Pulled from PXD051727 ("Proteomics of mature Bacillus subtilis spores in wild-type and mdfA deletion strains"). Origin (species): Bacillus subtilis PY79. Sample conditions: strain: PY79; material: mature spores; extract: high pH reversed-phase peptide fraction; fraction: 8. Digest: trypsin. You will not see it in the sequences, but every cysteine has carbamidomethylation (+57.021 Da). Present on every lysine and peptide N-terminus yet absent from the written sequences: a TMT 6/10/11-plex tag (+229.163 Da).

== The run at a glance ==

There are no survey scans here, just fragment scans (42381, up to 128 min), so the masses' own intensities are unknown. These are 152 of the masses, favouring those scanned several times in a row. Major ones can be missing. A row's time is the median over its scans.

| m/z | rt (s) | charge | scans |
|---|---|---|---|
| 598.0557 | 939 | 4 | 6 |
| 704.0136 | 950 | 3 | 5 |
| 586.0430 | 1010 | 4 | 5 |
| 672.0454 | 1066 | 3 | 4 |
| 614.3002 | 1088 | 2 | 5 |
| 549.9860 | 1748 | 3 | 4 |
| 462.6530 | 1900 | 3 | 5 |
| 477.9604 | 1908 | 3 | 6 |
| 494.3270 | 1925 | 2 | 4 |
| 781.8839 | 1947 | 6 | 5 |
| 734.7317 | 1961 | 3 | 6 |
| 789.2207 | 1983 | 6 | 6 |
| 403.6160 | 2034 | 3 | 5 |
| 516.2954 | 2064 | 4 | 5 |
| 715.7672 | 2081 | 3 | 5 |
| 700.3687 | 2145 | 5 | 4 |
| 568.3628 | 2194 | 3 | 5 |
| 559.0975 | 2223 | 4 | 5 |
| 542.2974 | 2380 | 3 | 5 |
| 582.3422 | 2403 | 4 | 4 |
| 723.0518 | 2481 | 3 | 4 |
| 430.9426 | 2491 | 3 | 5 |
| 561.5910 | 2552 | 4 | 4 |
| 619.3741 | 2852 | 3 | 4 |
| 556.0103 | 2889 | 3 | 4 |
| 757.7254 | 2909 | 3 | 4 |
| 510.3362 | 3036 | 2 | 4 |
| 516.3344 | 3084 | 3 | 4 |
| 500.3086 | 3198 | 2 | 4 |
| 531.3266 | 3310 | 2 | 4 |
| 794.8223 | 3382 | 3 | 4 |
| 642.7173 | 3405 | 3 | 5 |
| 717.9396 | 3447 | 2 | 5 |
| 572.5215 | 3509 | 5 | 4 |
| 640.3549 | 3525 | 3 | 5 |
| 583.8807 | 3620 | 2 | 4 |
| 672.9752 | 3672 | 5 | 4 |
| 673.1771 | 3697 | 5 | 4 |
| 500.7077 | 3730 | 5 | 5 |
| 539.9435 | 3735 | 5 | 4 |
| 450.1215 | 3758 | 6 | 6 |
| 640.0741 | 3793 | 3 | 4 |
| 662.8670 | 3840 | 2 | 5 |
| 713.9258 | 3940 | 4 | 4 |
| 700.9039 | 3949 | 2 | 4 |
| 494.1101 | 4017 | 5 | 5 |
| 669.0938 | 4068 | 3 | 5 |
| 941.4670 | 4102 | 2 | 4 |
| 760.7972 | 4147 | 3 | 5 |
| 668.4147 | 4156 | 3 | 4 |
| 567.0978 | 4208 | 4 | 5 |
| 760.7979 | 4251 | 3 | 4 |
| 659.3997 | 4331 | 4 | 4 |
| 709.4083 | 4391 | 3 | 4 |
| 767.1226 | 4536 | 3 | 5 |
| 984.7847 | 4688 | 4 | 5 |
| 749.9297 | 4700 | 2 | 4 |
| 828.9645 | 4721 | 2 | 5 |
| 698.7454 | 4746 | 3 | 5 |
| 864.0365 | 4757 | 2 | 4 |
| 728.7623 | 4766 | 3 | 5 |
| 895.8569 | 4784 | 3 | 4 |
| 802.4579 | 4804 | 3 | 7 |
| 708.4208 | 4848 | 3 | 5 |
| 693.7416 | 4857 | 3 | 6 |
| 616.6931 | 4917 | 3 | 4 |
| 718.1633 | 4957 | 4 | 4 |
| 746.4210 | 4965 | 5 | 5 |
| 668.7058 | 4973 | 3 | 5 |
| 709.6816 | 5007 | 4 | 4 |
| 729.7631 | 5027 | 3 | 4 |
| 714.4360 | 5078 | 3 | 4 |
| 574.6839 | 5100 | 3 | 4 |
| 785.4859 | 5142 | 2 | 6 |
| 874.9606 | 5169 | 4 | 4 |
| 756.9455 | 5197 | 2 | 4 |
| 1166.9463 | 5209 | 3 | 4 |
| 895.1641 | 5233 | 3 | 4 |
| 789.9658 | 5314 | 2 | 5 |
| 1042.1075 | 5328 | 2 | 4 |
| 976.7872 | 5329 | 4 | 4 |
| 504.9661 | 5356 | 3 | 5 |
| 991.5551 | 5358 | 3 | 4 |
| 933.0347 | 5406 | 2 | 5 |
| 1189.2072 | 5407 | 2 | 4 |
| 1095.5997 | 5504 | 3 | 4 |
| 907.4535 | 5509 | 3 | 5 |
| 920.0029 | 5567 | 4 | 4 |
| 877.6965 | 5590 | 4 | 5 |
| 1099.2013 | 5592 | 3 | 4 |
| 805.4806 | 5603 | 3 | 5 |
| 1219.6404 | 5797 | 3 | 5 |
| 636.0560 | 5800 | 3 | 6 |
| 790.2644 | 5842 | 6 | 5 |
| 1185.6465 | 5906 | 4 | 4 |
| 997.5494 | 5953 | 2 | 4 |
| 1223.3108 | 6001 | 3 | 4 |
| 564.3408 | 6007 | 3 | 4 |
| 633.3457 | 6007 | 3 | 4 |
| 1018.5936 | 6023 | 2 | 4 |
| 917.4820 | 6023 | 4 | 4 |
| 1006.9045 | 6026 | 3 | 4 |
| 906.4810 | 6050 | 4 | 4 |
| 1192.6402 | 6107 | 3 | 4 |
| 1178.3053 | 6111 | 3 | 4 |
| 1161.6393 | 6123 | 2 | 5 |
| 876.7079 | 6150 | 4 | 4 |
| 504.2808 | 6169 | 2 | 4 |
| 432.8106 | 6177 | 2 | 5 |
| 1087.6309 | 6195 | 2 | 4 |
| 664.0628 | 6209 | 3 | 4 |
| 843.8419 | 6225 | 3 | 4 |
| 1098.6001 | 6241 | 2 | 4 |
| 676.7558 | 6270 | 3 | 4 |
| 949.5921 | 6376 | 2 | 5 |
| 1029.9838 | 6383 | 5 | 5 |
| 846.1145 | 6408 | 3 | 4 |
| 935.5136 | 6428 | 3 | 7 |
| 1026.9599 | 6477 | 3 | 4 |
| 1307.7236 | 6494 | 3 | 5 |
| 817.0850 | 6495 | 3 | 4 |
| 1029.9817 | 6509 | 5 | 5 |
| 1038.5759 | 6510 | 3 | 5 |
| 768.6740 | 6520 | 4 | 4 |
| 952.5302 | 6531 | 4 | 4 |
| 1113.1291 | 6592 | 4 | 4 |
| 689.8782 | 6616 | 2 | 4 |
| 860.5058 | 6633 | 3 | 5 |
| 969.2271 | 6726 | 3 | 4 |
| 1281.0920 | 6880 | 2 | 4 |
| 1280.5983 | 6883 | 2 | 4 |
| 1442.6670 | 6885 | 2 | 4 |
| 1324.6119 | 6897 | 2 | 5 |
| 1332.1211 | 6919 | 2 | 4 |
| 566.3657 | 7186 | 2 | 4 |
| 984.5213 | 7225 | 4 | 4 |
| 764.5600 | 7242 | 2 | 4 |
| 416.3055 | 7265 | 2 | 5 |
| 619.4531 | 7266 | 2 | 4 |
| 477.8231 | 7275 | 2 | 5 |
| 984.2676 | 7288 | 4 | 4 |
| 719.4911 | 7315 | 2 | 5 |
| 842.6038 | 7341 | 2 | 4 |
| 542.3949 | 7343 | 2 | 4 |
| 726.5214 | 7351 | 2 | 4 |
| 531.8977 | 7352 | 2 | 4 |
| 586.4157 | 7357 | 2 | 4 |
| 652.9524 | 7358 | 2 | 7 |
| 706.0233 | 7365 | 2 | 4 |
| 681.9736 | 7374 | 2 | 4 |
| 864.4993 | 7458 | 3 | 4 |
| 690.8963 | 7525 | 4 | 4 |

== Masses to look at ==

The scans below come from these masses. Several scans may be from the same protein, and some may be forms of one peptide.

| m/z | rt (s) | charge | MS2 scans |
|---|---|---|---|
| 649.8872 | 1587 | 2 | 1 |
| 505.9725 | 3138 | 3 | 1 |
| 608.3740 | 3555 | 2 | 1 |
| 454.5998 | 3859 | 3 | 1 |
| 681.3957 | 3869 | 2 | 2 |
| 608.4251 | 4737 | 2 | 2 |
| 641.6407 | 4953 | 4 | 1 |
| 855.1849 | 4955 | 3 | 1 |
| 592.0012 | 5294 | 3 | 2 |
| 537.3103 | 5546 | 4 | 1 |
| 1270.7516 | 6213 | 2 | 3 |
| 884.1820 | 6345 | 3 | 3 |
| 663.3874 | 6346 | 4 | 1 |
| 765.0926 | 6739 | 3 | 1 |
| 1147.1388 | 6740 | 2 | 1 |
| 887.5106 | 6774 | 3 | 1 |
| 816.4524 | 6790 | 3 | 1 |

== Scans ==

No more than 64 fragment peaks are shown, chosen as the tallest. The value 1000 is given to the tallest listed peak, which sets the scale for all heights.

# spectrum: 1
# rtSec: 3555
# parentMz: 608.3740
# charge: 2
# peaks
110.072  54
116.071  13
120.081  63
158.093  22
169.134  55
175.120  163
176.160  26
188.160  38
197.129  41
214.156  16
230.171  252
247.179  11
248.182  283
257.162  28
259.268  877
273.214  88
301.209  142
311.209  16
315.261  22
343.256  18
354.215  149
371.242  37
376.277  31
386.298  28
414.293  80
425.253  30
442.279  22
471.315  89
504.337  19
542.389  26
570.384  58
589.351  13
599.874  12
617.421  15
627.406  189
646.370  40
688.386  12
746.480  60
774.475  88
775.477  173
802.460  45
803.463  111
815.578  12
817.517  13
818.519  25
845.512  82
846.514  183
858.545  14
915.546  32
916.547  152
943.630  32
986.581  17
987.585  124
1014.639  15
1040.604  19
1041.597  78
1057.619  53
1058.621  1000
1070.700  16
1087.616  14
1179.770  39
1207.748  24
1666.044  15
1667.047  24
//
Peak identities:
m/z 175.120: y1
m/z 371.242: y3
m/z 442.279: y4
m/z 589.351: y5
m/z 646.370: y6
m/z 802.460: y8
m/z 915.546: y9
m/z 301.209: b1
m/z 414.293: b2
m/z 471.315: b3
m/z 570.384: b4
m/z 627.406: b5
m/z 774.475: b6
m/z 845.512: b7
m/z 158.093: y1-NH3
m/z 257.162: y2-NH3
m/z 354.215: y3-NH3
m/z 425.253: y4-NH3
m/z 273.214: a1
m/z 386.298: a2
m/z 542.389: a4
m/z 746.480: a6
m/z 817.517: a7
m/z 120.081: immonium F
m/z 230.171: intact tag
Call: ALGVGFAPVR (prob. 99%)

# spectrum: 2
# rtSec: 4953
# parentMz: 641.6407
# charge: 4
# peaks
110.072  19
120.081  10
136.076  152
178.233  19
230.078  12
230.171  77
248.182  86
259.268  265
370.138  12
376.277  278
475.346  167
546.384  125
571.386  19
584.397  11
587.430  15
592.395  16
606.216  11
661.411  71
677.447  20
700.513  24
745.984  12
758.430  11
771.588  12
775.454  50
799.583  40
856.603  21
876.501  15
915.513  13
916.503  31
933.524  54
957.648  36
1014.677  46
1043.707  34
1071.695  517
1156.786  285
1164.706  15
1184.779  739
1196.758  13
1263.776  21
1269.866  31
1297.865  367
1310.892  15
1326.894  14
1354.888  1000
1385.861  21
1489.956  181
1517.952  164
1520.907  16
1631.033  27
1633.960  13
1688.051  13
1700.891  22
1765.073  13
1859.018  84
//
Peak identities:
m/z 376.277: y1
m/z 475.346: y2
m/z 546.384: y3
m/z 661.411: y4
m/z 775.454: y5
m/z 876.501: y6
m/z 933.524: y7
m/z 587.430: b1
m/z 700.513: b2
m/z 799.583: b3
m/z 856.603: b4
m/z 957.648: b5
m/z 1014.677: b6
m/z 1071.695: b7
m/z 1184.779: b8
m/z 1297.865: b9
m/z 1354.888: b10
m/z 1517.952: b11
m/z 1631.033: b12
m/z 1688.051: b13
m/z 758.430: y5-NH3
m/z 915.513: y7-H2O
m/z 916.503: y7-NH3
m/z 771.588: a3
m/z 1043.707: a7
m/z 1156.786: a8
m/z 1269.866: a9
m/z 1326.894: a10
m/z 1489.956: a11
m/z 230.078: int. ND
m/z 136.076: immonium Y
m/z 230.171: intact tag
Call: KLVGTGGLLGYLGTNDAVK (prob. 99%)

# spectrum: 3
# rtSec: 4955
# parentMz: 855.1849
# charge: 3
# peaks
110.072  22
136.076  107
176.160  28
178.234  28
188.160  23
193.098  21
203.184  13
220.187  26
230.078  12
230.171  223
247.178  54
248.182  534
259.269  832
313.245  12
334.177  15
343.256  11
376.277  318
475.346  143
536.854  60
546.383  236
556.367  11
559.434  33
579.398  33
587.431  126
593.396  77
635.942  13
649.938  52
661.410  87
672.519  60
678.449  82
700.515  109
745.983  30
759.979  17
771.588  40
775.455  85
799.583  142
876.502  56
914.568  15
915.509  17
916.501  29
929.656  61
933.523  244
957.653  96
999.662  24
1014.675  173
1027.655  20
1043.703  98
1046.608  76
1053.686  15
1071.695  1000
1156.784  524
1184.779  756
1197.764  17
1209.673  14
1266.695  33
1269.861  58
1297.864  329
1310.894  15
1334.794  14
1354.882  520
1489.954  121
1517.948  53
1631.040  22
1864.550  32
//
Same neutral mass as scan 2, in a different charge state and at about the same time. The peaks in common include that scan's b12, y1, y2, y3, y4, y5, y6 and y7.
Peak identities:
m/z 376.277: y1
m/z 475.346: y2
m/z 546.383: y3
m/z 661.410: y4
m/z 775.455: y5
m/z 876.502: y6
m/z 933.523: y7
m/z 1046.608: y8
m/z 1209.673: y9
m/z 1266.695: y10
m/z 587.431: b1
m/z 700.515: b2
m/z 799.583: b3
m/z 957.653: b5
m/z 1014.675: b6
m/z 1071.695: b7
m/z 1184.779: b8
m/z 1297.864: b9
m/z 1354.882: b10
m/z 1517.948: b11
m/z 1631.040: b12
m/z 915.509: y7-H2O
m/z 916.501: y7-NH3
m/z 1053.686: b7-H2O
m/z 559.434: a1
m/z 672.519: a2
m/z 771.588: a3
m/z 929.656: a5
m/z 1043.703: a7
m/z 1156.784: a8
m/z 1489.954: a11
m/z 230.078: int. ND
m/z 334.177: int. LGY
m/z 136.076: immonium Y
m/z 230.171: intact tag
Call: KLVGTGGLLGYLGTNDAVK (prob. 99%)

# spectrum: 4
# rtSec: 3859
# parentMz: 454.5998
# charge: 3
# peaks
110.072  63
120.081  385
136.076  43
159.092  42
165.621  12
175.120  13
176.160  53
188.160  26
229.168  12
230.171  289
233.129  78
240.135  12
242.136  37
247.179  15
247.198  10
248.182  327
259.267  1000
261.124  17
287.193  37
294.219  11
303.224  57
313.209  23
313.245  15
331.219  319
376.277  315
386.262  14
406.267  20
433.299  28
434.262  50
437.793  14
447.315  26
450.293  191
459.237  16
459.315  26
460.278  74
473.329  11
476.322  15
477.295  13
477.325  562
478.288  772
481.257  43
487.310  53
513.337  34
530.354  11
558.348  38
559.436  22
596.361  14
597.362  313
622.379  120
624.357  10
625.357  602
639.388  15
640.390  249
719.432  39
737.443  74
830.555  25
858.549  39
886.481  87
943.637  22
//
Peak identities:
m/z 376.277: y1
m/z 477.325: y2
m/z 640.390: y3
m/z 737.443: y4
m/z 331.219: b1
m/z 478.288: b2
m/z 625.357: b3
m/z 459.315: y2-H2O
m/z 622.379: y3-H2O
m/z 719.432: y4-H2O
m/z 460.278: b2-H2O
m/z 303.224: a1
m/z 450.293: a2
m/z 597.362: a3
m/z 233.129: int. PY-CO
m/z 261.124: int. PY
m/z 120.081: immonium F
m/z 136.076: immonium Y
m/z 230.171: intact tag
Call: TFFPYTK (prob. 99%)

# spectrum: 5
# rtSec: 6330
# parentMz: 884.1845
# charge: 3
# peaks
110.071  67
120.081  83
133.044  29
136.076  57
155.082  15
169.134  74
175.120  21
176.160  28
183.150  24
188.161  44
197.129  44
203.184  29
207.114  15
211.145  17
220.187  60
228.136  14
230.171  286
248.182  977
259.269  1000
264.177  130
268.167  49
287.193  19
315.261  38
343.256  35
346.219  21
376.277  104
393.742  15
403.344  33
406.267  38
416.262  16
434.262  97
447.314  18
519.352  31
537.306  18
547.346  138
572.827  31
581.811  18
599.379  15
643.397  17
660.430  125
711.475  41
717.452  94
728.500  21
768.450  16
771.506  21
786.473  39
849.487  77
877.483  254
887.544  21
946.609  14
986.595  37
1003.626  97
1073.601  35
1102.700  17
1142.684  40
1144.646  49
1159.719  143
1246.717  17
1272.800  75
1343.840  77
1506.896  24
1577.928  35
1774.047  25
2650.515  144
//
Peak identities:
m/z 376.277: y1
m/z 728.500: y4
m/z 946.609: y6
m/z 1003.626: y7
m/z 1102.700: y8
m/z 1159.719: y9
m/z 1272.800: y10
m/z 1343.840: y11
m/z 1506.896: y12
m/z 1577.928: y13
m/z 287.193: b1
m/z 434.262: b2
m/z 547.346: b3
m/z 660.430: b4
m/z 717.452: b5
m/z 877.483: b6
m/z 1073.601: b8
m/z 1144.646: b9
m/z 711.475: y4-NH3
m/z 986.595: y7-NH3
m/z 1142.684: y9-NH3
m/z 406.267: a2
m/z 519.352: a3
m/z 849.487: a6
m/z 268.167: int. PVA
m/z 120.081: immonium F
m/z 133.044: immonium C(cam)
m/z 136.076: immonium Y
m/z 230.171: intact tag
Call: GFIIGCPVAYALGVGFAPVRK (prob. 99%)

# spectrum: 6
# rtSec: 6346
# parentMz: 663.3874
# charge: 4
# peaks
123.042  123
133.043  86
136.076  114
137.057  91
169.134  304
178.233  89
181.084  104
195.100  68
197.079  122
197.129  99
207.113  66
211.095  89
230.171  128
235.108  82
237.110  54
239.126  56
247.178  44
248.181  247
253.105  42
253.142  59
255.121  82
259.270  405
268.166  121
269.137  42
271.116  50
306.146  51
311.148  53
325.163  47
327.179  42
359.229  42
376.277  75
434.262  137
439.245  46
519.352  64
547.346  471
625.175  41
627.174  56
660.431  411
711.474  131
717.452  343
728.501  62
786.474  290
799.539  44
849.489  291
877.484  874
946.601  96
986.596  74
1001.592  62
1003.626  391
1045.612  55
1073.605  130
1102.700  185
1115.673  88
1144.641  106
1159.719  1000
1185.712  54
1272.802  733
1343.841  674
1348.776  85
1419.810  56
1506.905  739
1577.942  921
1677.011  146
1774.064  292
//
Same neutral mass as scan 5, at another charge and at about the same time. The peaks in common include scan 5's y6, y7, y8, y9, y10, y11, y12 and y13.
Peak identities:
m/z 376.277: y1
m/z 728.501: y4
m/z 799.539: y5
m/z 946.601: y6
m/z 1003.626: y7
m/z 1102.700: y8
m/z 1159.719: y9
m/z 1272.802: y10
m/z 1343.841: y11
m/z 1506.905: y12
m/z 1577.942: y13
m/z 1677.011: y14
m/z 1774.064: y15
m/z 434.262: b2
m/z 547.346: b3
m/z 660.431: b4
m/z 717.452: b5
m/z 877.484: b6
m/z 1073.605: b8
m/z 1144.641: b9
m/z 711.474: y4-NH3
m/z 986.596: y7-NH3
m/z 519.352: a3
m/z 849.489: a6
m/z 1045.612: a8
m/z 169.134: int. PV-CO
m/z 197.129: int. PV
m/z 207.113: int. AY-CO
m/z 235.108: int. AY
m/z 268.166: int. PVA
m/z 306.146: int. AYA
m/z 133.043: immonium C(cam)
m/z 136.076: immonium Y
m/z 230.171: intact tag
Call: GFIIGCPVAYALGVGFAPVRK (prob. 99%)

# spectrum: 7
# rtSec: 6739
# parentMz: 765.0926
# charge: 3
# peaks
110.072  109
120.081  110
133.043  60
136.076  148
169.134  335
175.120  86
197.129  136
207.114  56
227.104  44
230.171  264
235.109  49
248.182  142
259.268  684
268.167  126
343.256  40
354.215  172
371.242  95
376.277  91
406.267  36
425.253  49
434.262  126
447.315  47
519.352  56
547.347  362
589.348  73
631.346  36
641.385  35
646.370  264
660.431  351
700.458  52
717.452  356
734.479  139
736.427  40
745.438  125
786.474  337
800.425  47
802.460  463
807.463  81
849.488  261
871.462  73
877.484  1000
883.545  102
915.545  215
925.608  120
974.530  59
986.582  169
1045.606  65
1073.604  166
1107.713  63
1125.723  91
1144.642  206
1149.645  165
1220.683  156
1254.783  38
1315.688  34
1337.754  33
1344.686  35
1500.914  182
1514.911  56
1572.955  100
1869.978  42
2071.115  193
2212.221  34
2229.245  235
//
Relative to scan 6, the neutral mass is about 357.26 Da lighter. The peaks in common include scan 6's b2, b3, b4, b5, b6, b8 and b9. Moved by the same mass: that scan's y4 to 371.242 (y3 here), y6 to 589.348 (y5 here), y7 to 646.370 (y6 here), y8 to 745.438 (y7 here), y9 to 802.460 (y8 here).
Peak identities:
m/z 175.120: y1
m/z 371.242: y3
m/z 589.348: y5
m/z 646.370: y6
m/z 745.438: y7
m/z 802.460: y8
m/z 915.545: y9
m/z 986.582: y10
m/z 1149.645: y11
m/z 1220.683: y12
m/z 434.262: b2
m/z 547.347: b3
m/z 660.431: b4
m/z 717.452: b5
m/z 877.484: b6
m/z 974.530: b7
m/z 1073.604: b8
m/z 1144.642: b9
m/z 354.215: y3-NH3
m/z 425.253: y4-NH3
m/z 406.267: a2
m/z 519.352: a3
m/z 849.488: a6
m/z 1045.606: a8
m/z 169.134: int. PV-CO
m/z 197.129: int. PV
m/z 207.114: int. AY-CO
m/z 235.109: int. AY
m/z 268.167: int. PVA
m/z 120.081: immonium F
m/z 133.043: immonium C(cam)
m/z 136.076: immonium Y
m/z 230.171: intact tag
Call: GFIIGCPVAYALGVGFAPVR (prob. 99%)

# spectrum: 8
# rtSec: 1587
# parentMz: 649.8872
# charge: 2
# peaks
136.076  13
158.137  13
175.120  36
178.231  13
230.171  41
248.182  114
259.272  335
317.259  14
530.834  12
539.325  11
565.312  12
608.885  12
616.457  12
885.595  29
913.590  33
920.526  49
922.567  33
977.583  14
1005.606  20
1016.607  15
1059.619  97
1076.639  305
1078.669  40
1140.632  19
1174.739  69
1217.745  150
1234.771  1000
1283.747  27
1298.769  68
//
Peak identities:
m/z 175.120: y1
m/z 565.312: y5
m/z 922.567: y6
m/z 977.583: b5
m/z 913.590: b5-CH4SO
m/z 1298.769: prec
m/z 230.171: intact tag
Call: M(ox)KGSVFR (prob. 90%)

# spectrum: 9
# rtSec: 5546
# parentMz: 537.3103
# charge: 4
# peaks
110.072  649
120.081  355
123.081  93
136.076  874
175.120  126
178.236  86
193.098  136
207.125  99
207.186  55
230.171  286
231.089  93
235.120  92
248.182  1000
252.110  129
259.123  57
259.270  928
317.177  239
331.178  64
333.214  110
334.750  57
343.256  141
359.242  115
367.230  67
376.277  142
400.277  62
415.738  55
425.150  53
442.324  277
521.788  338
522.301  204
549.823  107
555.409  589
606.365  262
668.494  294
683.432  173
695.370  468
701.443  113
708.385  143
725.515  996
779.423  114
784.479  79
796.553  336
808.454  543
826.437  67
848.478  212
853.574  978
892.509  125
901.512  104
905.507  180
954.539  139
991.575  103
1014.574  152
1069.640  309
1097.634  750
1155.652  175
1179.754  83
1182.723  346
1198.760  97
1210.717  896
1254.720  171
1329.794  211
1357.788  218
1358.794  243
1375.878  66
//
Peak identities:
m/z 175.120: y1
m/z 359.242: y3
m/z 522.301: y4
m/z 708.385: y5
m/z 779.423: y6
m/z 892.509: y7
m/z 991.575: y8
m/z 367.230: b1
m/z 695.370: b4
m/z 808.454: b5
m/z 905.507: b6
m/z 521.788: b7++
m/z 1155.652: b8
m/z 1254.720: b9
m/z 110.072: immonium H
m/z 136.076: immonium Y
m/z 230.171: intact tag
Call: HNVDIPHIVLAWYLAR (prob. 99%)

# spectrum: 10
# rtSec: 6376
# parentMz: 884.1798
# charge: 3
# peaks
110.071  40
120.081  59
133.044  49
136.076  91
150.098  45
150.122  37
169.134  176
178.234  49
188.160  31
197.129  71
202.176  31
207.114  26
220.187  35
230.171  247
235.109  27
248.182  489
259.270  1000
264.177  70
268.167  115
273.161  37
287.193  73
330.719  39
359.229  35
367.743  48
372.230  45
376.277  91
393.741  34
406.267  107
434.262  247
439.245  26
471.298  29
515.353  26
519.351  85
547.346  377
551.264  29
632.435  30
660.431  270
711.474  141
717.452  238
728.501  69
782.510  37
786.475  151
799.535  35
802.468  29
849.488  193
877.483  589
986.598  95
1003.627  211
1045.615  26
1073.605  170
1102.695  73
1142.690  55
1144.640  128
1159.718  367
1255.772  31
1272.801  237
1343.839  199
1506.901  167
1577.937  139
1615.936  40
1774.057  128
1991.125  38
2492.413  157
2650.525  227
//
Same neutral mass as scan 6, in a different charge state and at about the same time. Recurring here: scan 6's y7, y8, y9, y10, y11, y12, y13 and y15.
Peak identities:
m/z 376.277: y1
m/z 728.501: y4
m/z 799.535: y5
m/z 1003.627: y7
m/z 1102.695: y8
m/z 1159.718: y9
m/z 1272.801: y10
m/z 1343.839: y11
m/z 1506.901: y12
m/z 1577.937: y13
m/z 1774.057: y15
m/z 1991.125: y17
m/z 287.193: b1
m/z 434.262: b2
m/z 547.346: b3
m/z 660.431: b4
m/z 717.452: b5
m/z 877.483: b6
m/z 1073.605: b8
m/z 1144.640: b9
m/z 515.353: y2-NH3
m/z 711.474: y4-NH3
m/z 782.510: y5-NH3
m/z 986.598: y7-NH3
m/z 1142.690: y9-NH3
m/z 1255.772: y10-NH3
m/z 406.267: a2
m/z 519.351: a3
m/z 632.435: a4
m/z 849.488: a6
m/z 1045.615: a8
m/z 2650.525: prec
m/z 169.134: int. PV-CO
m/z 197.129: int. PV
m/z 207.114: int. AY-CO
m/z 235.109: int. AY
m/z 268.167: int. PVA
m/z 120.081: immonium F
m/z 133.044: immonium C(cam)
m/z 136.076: immonium Y
m/z 230.171: intact tag
Call: GFIIGCPVAYALGVGFAPVRK (prob. 99%)

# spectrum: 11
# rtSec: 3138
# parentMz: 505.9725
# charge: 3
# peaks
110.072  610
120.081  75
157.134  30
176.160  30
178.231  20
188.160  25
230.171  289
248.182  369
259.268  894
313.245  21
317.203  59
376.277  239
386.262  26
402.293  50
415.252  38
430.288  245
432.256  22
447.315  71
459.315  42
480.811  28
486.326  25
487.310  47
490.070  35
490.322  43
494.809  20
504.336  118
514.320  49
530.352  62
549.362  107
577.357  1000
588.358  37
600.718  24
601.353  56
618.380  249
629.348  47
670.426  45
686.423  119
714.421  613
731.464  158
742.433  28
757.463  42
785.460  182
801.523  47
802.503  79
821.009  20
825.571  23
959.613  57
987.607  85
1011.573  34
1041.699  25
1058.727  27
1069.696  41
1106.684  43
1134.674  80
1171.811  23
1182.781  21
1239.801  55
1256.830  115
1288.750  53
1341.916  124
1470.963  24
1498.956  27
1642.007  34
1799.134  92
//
Peak identities:
m/z 376.277: y1
m/z 504.336: y2
m/z 618.380: y3
m/z 731.464: y4
m/z 802.503: y5
m/z 317.203: b1
m/z 430.288: b2
m/z 577.357: b3
m/z 714.421: b4
m/z 785.460: b5
m/z 486.326: y2-H2O
m/z 487.310: y2-NH3
m/z 601.353: y3-NH3
m/z 402.293: a2
m/z 549.362: a3
m/z 686.423: a4
m/z 757.463: a5
m/z 110.072: immonium H
m/z 120.081: immonium F
m/z 230.171: intact tag
Call: SIFHALNQK (prob. 99%)

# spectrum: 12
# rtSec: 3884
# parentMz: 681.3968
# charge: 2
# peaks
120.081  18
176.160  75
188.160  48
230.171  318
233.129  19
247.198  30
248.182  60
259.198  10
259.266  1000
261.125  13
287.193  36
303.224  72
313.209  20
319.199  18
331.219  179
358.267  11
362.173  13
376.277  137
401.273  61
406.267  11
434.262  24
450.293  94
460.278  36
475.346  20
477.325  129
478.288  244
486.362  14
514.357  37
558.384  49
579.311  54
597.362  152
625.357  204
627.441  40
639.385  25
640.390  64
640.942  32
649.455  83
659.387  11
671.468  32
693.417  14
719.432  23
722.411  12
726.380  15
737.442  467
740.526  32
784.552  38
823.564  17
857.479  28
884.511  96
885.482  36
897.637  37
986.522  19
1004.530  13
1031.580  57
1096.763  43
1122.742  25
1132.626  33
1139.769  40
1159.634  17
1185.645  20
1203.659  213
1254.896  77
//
Same neutral mass as scan 4, in a different charge state and at about the same time. The peaks in common include scan 4's b1, b2, b3, y1, y2, y3 and y4.
Peak identities:
m/z 376.277: y1
m/z 477.325: y2
m/z 640.390: y3
m/z 737.442: y4
m/z 884.511: y5
m/z 1031.580: y6
m/z 331.219: b1
m/z 478.288: b2
m/z 625.357: b3
m/z 722.411: b4
m/z 885.482: b5
m/z 986.522: b6
m/z 358.267: y1-H2O
m/z 719.432: y4-H2O
m/z 460.278: b2-H2O
m/z 303.224: a1
m/z 450.293: a2
m/z 597.362: a3
m/z 857.479: a5
m/z 233.129: int. PY-CO
m/z 261.125: int. PY
m/z 362.173: int. PYT
m/z 120.081: immonium F
m/z 230.171: intact tag
Call: TFFPYTK (prob. 99%)

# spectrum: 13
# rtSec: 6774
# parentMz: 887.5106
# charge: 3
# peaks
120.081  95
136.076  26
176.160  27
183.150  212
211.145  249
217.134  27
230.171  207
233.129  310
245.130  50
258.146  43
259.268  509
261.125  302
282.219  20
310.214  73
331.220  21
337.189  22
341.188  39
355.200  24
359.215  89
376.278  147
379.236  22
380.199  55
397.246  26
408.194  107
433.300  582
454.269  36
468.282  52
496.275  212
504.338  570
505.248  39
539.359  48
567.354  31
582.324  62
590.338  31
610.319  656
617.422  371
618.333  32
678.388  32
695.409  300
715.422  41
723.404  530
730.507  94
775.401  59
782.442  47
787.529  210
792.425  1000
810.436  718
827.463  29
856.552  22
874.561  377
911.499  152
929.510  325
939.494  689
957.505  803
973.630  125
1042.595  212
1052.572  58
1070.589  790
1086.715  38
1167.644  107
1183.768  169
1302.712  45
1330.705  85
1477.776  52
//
Peak identities:
m/z 376.278: y1
m/z 433.300: y2
m/z 504.338: y3
m/z 617.422: y4
m/z 730.507: y5
m/z 787.529: y6
m/z 874.561: y7
m/z 973.630: y8
m/z 1086.715: y9
m/z 1183.768: y10
m/z 359.215: b1
m/z 496.275: b2
m/z 610.319: b3
m/z 723.404: b4
m/z 810.436: b5
m/z 957.505: b6
m/z 1070.589: b7
m/z 1167.644: b8
m/z 1330.705: b9
m/z 1477.776: b10
m/z 856.552: y7-H2O
m/z 792.425: b5-H2O
m/z 939.494: b6-H2O
m/z 1052.572: b7-H2O
m/z 331.220: a1
m/z 468.282: a2
m/z 582.324: a3
m/z 695.409: a4
m/z 782.442: a5
m/z 929.510: a6
m/z 1042.595: a7
m/z 1302.712: a9
m/z 183.150: int. IP-CO
m/z 211.145: int. IP
m/z 217.134: int. FP-CO
m/z 233.129: int. PY-CO
m/z 245.130: int. FP
m/z 258.146: int. SGL
m/z 261.125: int. PY
m/z 310.214: int. PLV
m/z 397.246: int. PLVS
m/z 408.194: int. PYF
m/z 454.269: int. PLVSG
m/z 505.248: int. PYFP
m/z 567.354: int. PLVSGL
m/z 618.333: int. PYFPL
m/z 120.081: immonium F
m/z 136.076: immonium Y
m/z 230.171: intact tag
Call: EHNISFIPYFPLVSGLLAGK (prob. 99%)

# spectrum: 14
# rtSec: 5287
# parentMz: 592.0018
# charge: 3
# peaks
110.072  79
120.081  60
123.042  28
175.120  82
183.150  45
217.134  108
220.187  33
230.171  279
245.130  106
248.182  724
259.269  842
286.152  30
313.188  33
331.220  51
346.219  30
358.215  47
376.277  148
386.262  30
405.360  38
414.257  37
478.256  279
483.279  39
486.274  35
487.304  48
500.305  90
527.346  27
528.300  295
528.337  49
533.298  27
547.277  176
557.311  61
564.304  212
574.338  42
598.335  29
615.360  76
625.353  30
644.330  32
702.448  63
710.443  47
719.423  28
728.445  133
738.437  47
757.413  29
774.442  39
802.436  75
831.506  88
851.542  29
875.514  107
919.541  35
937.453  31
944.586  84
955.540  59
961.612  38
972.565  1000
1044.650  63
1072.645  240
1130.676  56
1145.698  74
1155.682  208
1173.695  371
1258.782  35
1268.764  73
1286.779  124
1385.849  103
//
Peak identities:
m/z 175.120: y1
m/z 487.304: y4
m/z 615.360: y5
m/z 728.445: y6
m/z 875.514: y7
m/z 972.565: y8
m/z 331.220: b1
m/z 478.256: b2
m/z 802.436: b5
m/z 286.152: y2-NH3
m/z 598.335: y5-NH3
m/z 955.540: y8-NH3
m/z 414.257: b2-CH4SO
m/z 528.300: b3-CH4SO
m/z 625.353: b4-CH4SO
m/z 738.437: b5-CH4SO
m/z 564.304: a3
m/z 774.442: a5
m/z 313.188: int. LQA
m/z 358.215: int. LPF
m/z 486.274: int. PFLQ
m/z 557.311: int. PFLQA
m/z 120.081: immonium F
m/z 230.171: intact tag
Call: TM(ox)NPLPFLQALQR (prob. 99%)

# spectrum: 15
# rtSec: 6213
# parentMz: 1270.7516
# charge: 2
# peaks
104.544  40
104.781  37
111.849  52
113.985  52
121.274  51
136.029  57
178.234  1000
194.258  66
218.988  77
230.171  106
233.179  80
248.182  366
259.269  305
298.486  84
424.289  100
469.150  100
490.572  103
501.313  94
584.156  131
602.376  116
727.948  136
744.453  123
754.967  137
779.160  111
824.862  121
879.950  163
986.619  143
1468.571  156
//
Peak identities: nothing assigned
Call: none found

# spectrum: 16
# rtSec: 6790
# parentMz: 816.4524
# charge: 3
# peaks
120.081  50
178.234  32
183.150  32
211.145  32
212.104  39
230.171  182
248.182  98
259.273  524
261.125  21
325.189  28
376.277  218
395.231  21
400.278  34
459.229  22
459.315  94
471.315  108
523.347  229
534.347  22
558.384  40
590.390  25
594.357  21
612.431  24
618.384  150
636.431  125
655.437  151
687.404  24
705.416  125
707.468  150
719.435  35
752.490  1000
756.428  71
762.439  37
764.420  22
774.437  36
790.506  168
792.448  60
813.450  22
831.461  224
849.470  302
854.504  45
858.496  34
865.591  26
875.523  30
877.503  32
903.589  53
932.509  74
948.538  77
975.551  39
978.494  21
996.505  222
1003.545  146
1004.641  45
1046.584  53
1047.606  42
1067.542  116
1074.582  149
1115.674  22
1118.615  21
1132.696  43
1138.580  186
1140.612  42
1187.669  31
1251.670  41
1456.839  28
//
Peak identities:
m/z 376.277: y1
m/z 523.347: y2
m/z 636.431: y3
m/z 707.468: y4
m/z 854.504: y5
m/z 400.278: b2
m/z 471.315: b3
m/z 618.384: b4
m/z 705.416: b5
m/z 792.448: b6
m/z 849.470: b7
m/z 996.505: b8
m/z 1067.542: b9
m/z 1138.580: b10
m/z 1251.670: b11
m/z 790.506: y5-CH4SO
m/z 903.589: y6-CH4SO
m/z 1004.641: y7-CH4SO
m/z 1132.696: y8-CH4SO
m/z 687.404: b5-H2O
m/z 774.437: b6-H2O
m/z 831.461: b7-H2O
m/z 932.509: b8-CH4SO
m/z 978.494: b8-H2O
m/z 1003.545: b9-CH4SO
m/z 1074.582: b10-CH4SO
m/z 1187.669: b11-CH4SO
m/z 590.390: a4
m/z 120.081: immonium F
m/z 230.171: intact tag
Call: GLAFSSGM(ox)AAIQTIM(ox)ALFK (prob. 99%)

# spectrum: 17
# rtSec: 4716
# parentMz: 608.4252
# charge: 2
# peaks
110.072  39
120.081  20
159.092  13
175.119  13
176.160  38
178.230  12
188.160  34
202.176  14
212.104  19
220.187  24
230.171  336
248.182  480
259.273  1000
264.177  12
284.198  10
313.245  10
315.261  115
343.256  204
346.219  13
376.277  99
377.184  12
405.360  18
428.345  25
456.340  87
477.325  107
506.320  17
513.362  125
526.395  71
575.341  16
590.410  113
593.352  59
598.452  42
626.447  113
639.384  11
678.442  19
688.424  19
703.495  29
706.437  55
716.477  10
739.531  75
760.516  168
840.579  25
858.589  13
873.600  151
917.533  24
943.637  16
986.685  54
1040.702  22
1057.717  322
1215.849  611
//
Peak identities:
m/z 376.277: y1
m/z 477.325: y2
m/z 590.410: y3
m/z 703.495: y4
m/z 760.516: y5
m/z 873.600: y6
m/z 343.256: b1
m/z 456.340: b2
m/z 513.362: b3
m/z 626.447: b4
m/z 739.531: b5
m/z 840.579: b6
m/z 315.261: a1
m/z 428.345: a2
m/z 598.452: a4
m/z 1215.849: prec
m/z 284.198: int. IGI
m/z 230.171: intact tag
Call: LIGILTK (prob. 99%)

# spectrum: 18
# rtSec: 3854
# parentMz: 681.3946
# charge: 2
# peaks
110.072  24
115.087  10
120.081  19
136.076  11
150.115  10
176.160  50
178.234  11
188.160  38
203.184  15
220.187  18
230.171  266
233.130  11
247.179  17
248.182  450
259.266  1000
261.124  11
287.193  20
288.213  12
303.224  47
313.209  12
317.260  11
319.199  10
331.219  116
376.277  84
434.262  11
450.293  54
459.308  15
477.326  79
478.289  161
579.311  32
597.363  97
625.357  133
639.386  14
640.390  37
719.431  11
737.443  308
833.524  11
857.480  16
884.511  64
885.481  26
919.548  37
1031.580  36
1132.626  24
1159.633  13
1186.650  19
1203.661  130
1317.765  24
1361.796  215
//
The same neutral mass as scan 4, at another charge and at about the same time. The peaks in common include scan 4's b1, b2, b3, y1, y2, y3 and y4.
Peak identities:
m/z 376.277: y1
m/z 477.326: y2
m/z 640.390: y3
m/z 737.443: y4
m/z 884.511: y5
m/z 1031.580: y6
m/z 331.219: b1
m/z 478.289: b2
m/z 625.357: b3
m/z 885.481: b5
m/z 719.431: y4-H2O
m/z 303.224: a1
m/z 450.293: a2
m/z 597.363: a3
m/z 857.480: a5
m/z 1361.796: prec
m/z 120.081: immonium F
m/z 136.076: immonium Y
m/z 230.171: intact tag
Call: TFFPYTK (prob. 99%)

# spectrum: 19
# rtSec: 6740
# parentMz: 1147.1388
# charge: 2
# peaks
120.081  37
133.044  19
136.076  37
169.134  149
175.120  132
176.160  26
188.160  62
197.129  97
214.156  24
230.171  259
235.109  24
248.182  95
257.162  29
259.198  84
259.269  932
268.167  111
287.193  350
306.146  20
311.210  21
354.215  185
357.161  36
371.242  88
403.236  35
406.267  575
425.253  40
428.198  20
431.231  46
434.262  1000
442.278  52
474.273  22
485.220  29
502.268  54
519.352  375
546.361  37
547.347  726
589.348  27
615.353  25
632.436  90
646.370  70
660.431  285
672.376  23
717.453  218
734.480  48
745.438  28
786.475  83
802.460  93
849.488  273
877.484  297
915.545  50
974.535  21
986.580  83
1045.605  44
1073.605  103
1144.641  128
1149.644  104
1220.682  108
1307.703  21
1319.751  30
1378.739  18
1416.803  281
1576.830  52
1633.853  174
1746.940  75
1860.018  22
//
Same neutral mass as scan 7, in a different charge state and at about the same time. The peaks in common include that scan's y5, y6, y7, y8, y9, y10, y11 and y12.
Peak identities:
m/z 175.120: y1
m/z 371.242: y3
m/z 442.278: y4
m/z 589.348: y5
m/z 646.370: y6
m/z 745.438: y7
m/z 802.460: y8
m/z 915.545: y9
m/z 986.580: y10
m/z 1149.644: y11
m/z 1220.682: y12
m/z 1319.751: y13
m/z 1416.803: y14
m/z 1576.830: y15
m/z 1633.853: y16
m/z 1746.940: y17
m/z 1860.018: y18
m/z 287.193: b1
m/z 434.262: b2
m/z 547.347: b3
m/z 660.431: b4
m/z 717.453: b5
m/z 877.484: b6
m/z 974.535: b7
m/z 1073.605: b8
m/z 1144.641: b9
m/z 1307.703: b10
m/z 1378.739: b11
m/z 257.162: y2-NH3
m/z 354.215: y3-NH3
m/z 425.253: y4-NH3
m/z 259.198: a1
m/z 406.267: a2
m/z 519.352: a3
m/z 632.436: a4
m/z 849.488: a6
m/z 1045.605: a8
m/z 169.134: int. PV-CO
m/z 197.129: int. PV
m/z 235.109: int. AY
m/z 268.167: int. PVA
m/z 306.146: int. AYA
m/z 357.161: int. CPV
m/z 428.198: int. IGCP
m/z 431.231: int. PVAY
m/z 502.268: int. PVAYA
m/z 615.353: int. PVAYAL
m/z 120.081: immonium F
m/z 133.044: immonium C(cam)
m/z 136.076: immonium Y
m/z 230.171: intact tag
Call: GFIIGCPVAYALGVGFAPVR (prob. 99%)

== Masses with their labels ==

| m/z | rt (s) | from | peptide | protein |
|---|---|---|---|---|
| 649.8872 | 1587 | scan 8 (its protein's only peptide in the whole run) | M(ox)KGSVFR | bcaP (rests on one peptide) |
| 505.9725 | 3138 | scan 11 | SIFHALNQK | buk |
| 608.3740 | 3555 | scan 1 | ALGVGFAPVR | apt |
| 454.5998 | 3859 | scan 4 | TFFPYTK | iolS |
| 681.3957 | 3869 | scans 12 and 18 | TFFPYTK | iolS |
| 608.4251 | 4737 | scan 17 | LIGILTK | acuB |
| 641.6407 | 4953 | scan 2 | KLVGTGGLLGYLGTNDAVK | buk |
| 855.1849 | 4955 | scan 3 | KLVGTGGLLGYLGTNDAVK | buk |
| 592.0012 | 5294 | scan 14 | TM(ox)NPLPFLQALQR | acuB |
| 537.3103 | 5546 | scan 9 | HNVDIPHIVLAWYLAR | iolS |
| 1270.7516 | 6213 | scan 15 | no label | - |
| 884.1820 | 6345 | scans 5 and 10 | GFIIGCPVAYALGVGFAPVRK | apt |
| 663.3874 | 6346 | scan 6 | GFIIGCPVAYALGVGFAPVRK | apt |
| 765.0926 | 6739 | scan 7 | GFIIGCPVAYALGVGFAPVR | apt |
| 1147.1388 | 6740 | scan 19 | GFIIGCPVAYALGVGFAPVR | apt |
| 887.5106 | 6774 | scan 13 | EHNISFIPYFPLVSGLLAGK | iolS |
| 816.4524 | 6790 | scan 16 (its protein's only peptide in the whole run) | GLAFSSGM(ox)AAIQTIM(ox)ALFK | metI (rests on one peptide) |

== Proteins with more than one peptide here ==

- Scans 1, 5, 6, 7, 10 and 19: 3 peptides of Adenine phosphoribosyltransferase (apt, O34443). These scans cover residues 59-79 of its 170 residues.
- Scans 2, 3 and 11: 2 peptides of Probable butyrate kinase (buk, P54532). These scans cover residues 157-165 and 246-264 of its 363 residues.
- Scans 4, 9, 12, 13 and 18: 3 peptides of Aldo-keto reductase IolS (iolS, P46336). These scans cover residues 188-214 and 255-270 of its 310 residues.
- Scans 14 and 17: 2 peptides of Acetoin utilization protein AcuB (acuB, P39066). These scans cover residues 114-120 and 187-199 of its 214 residues.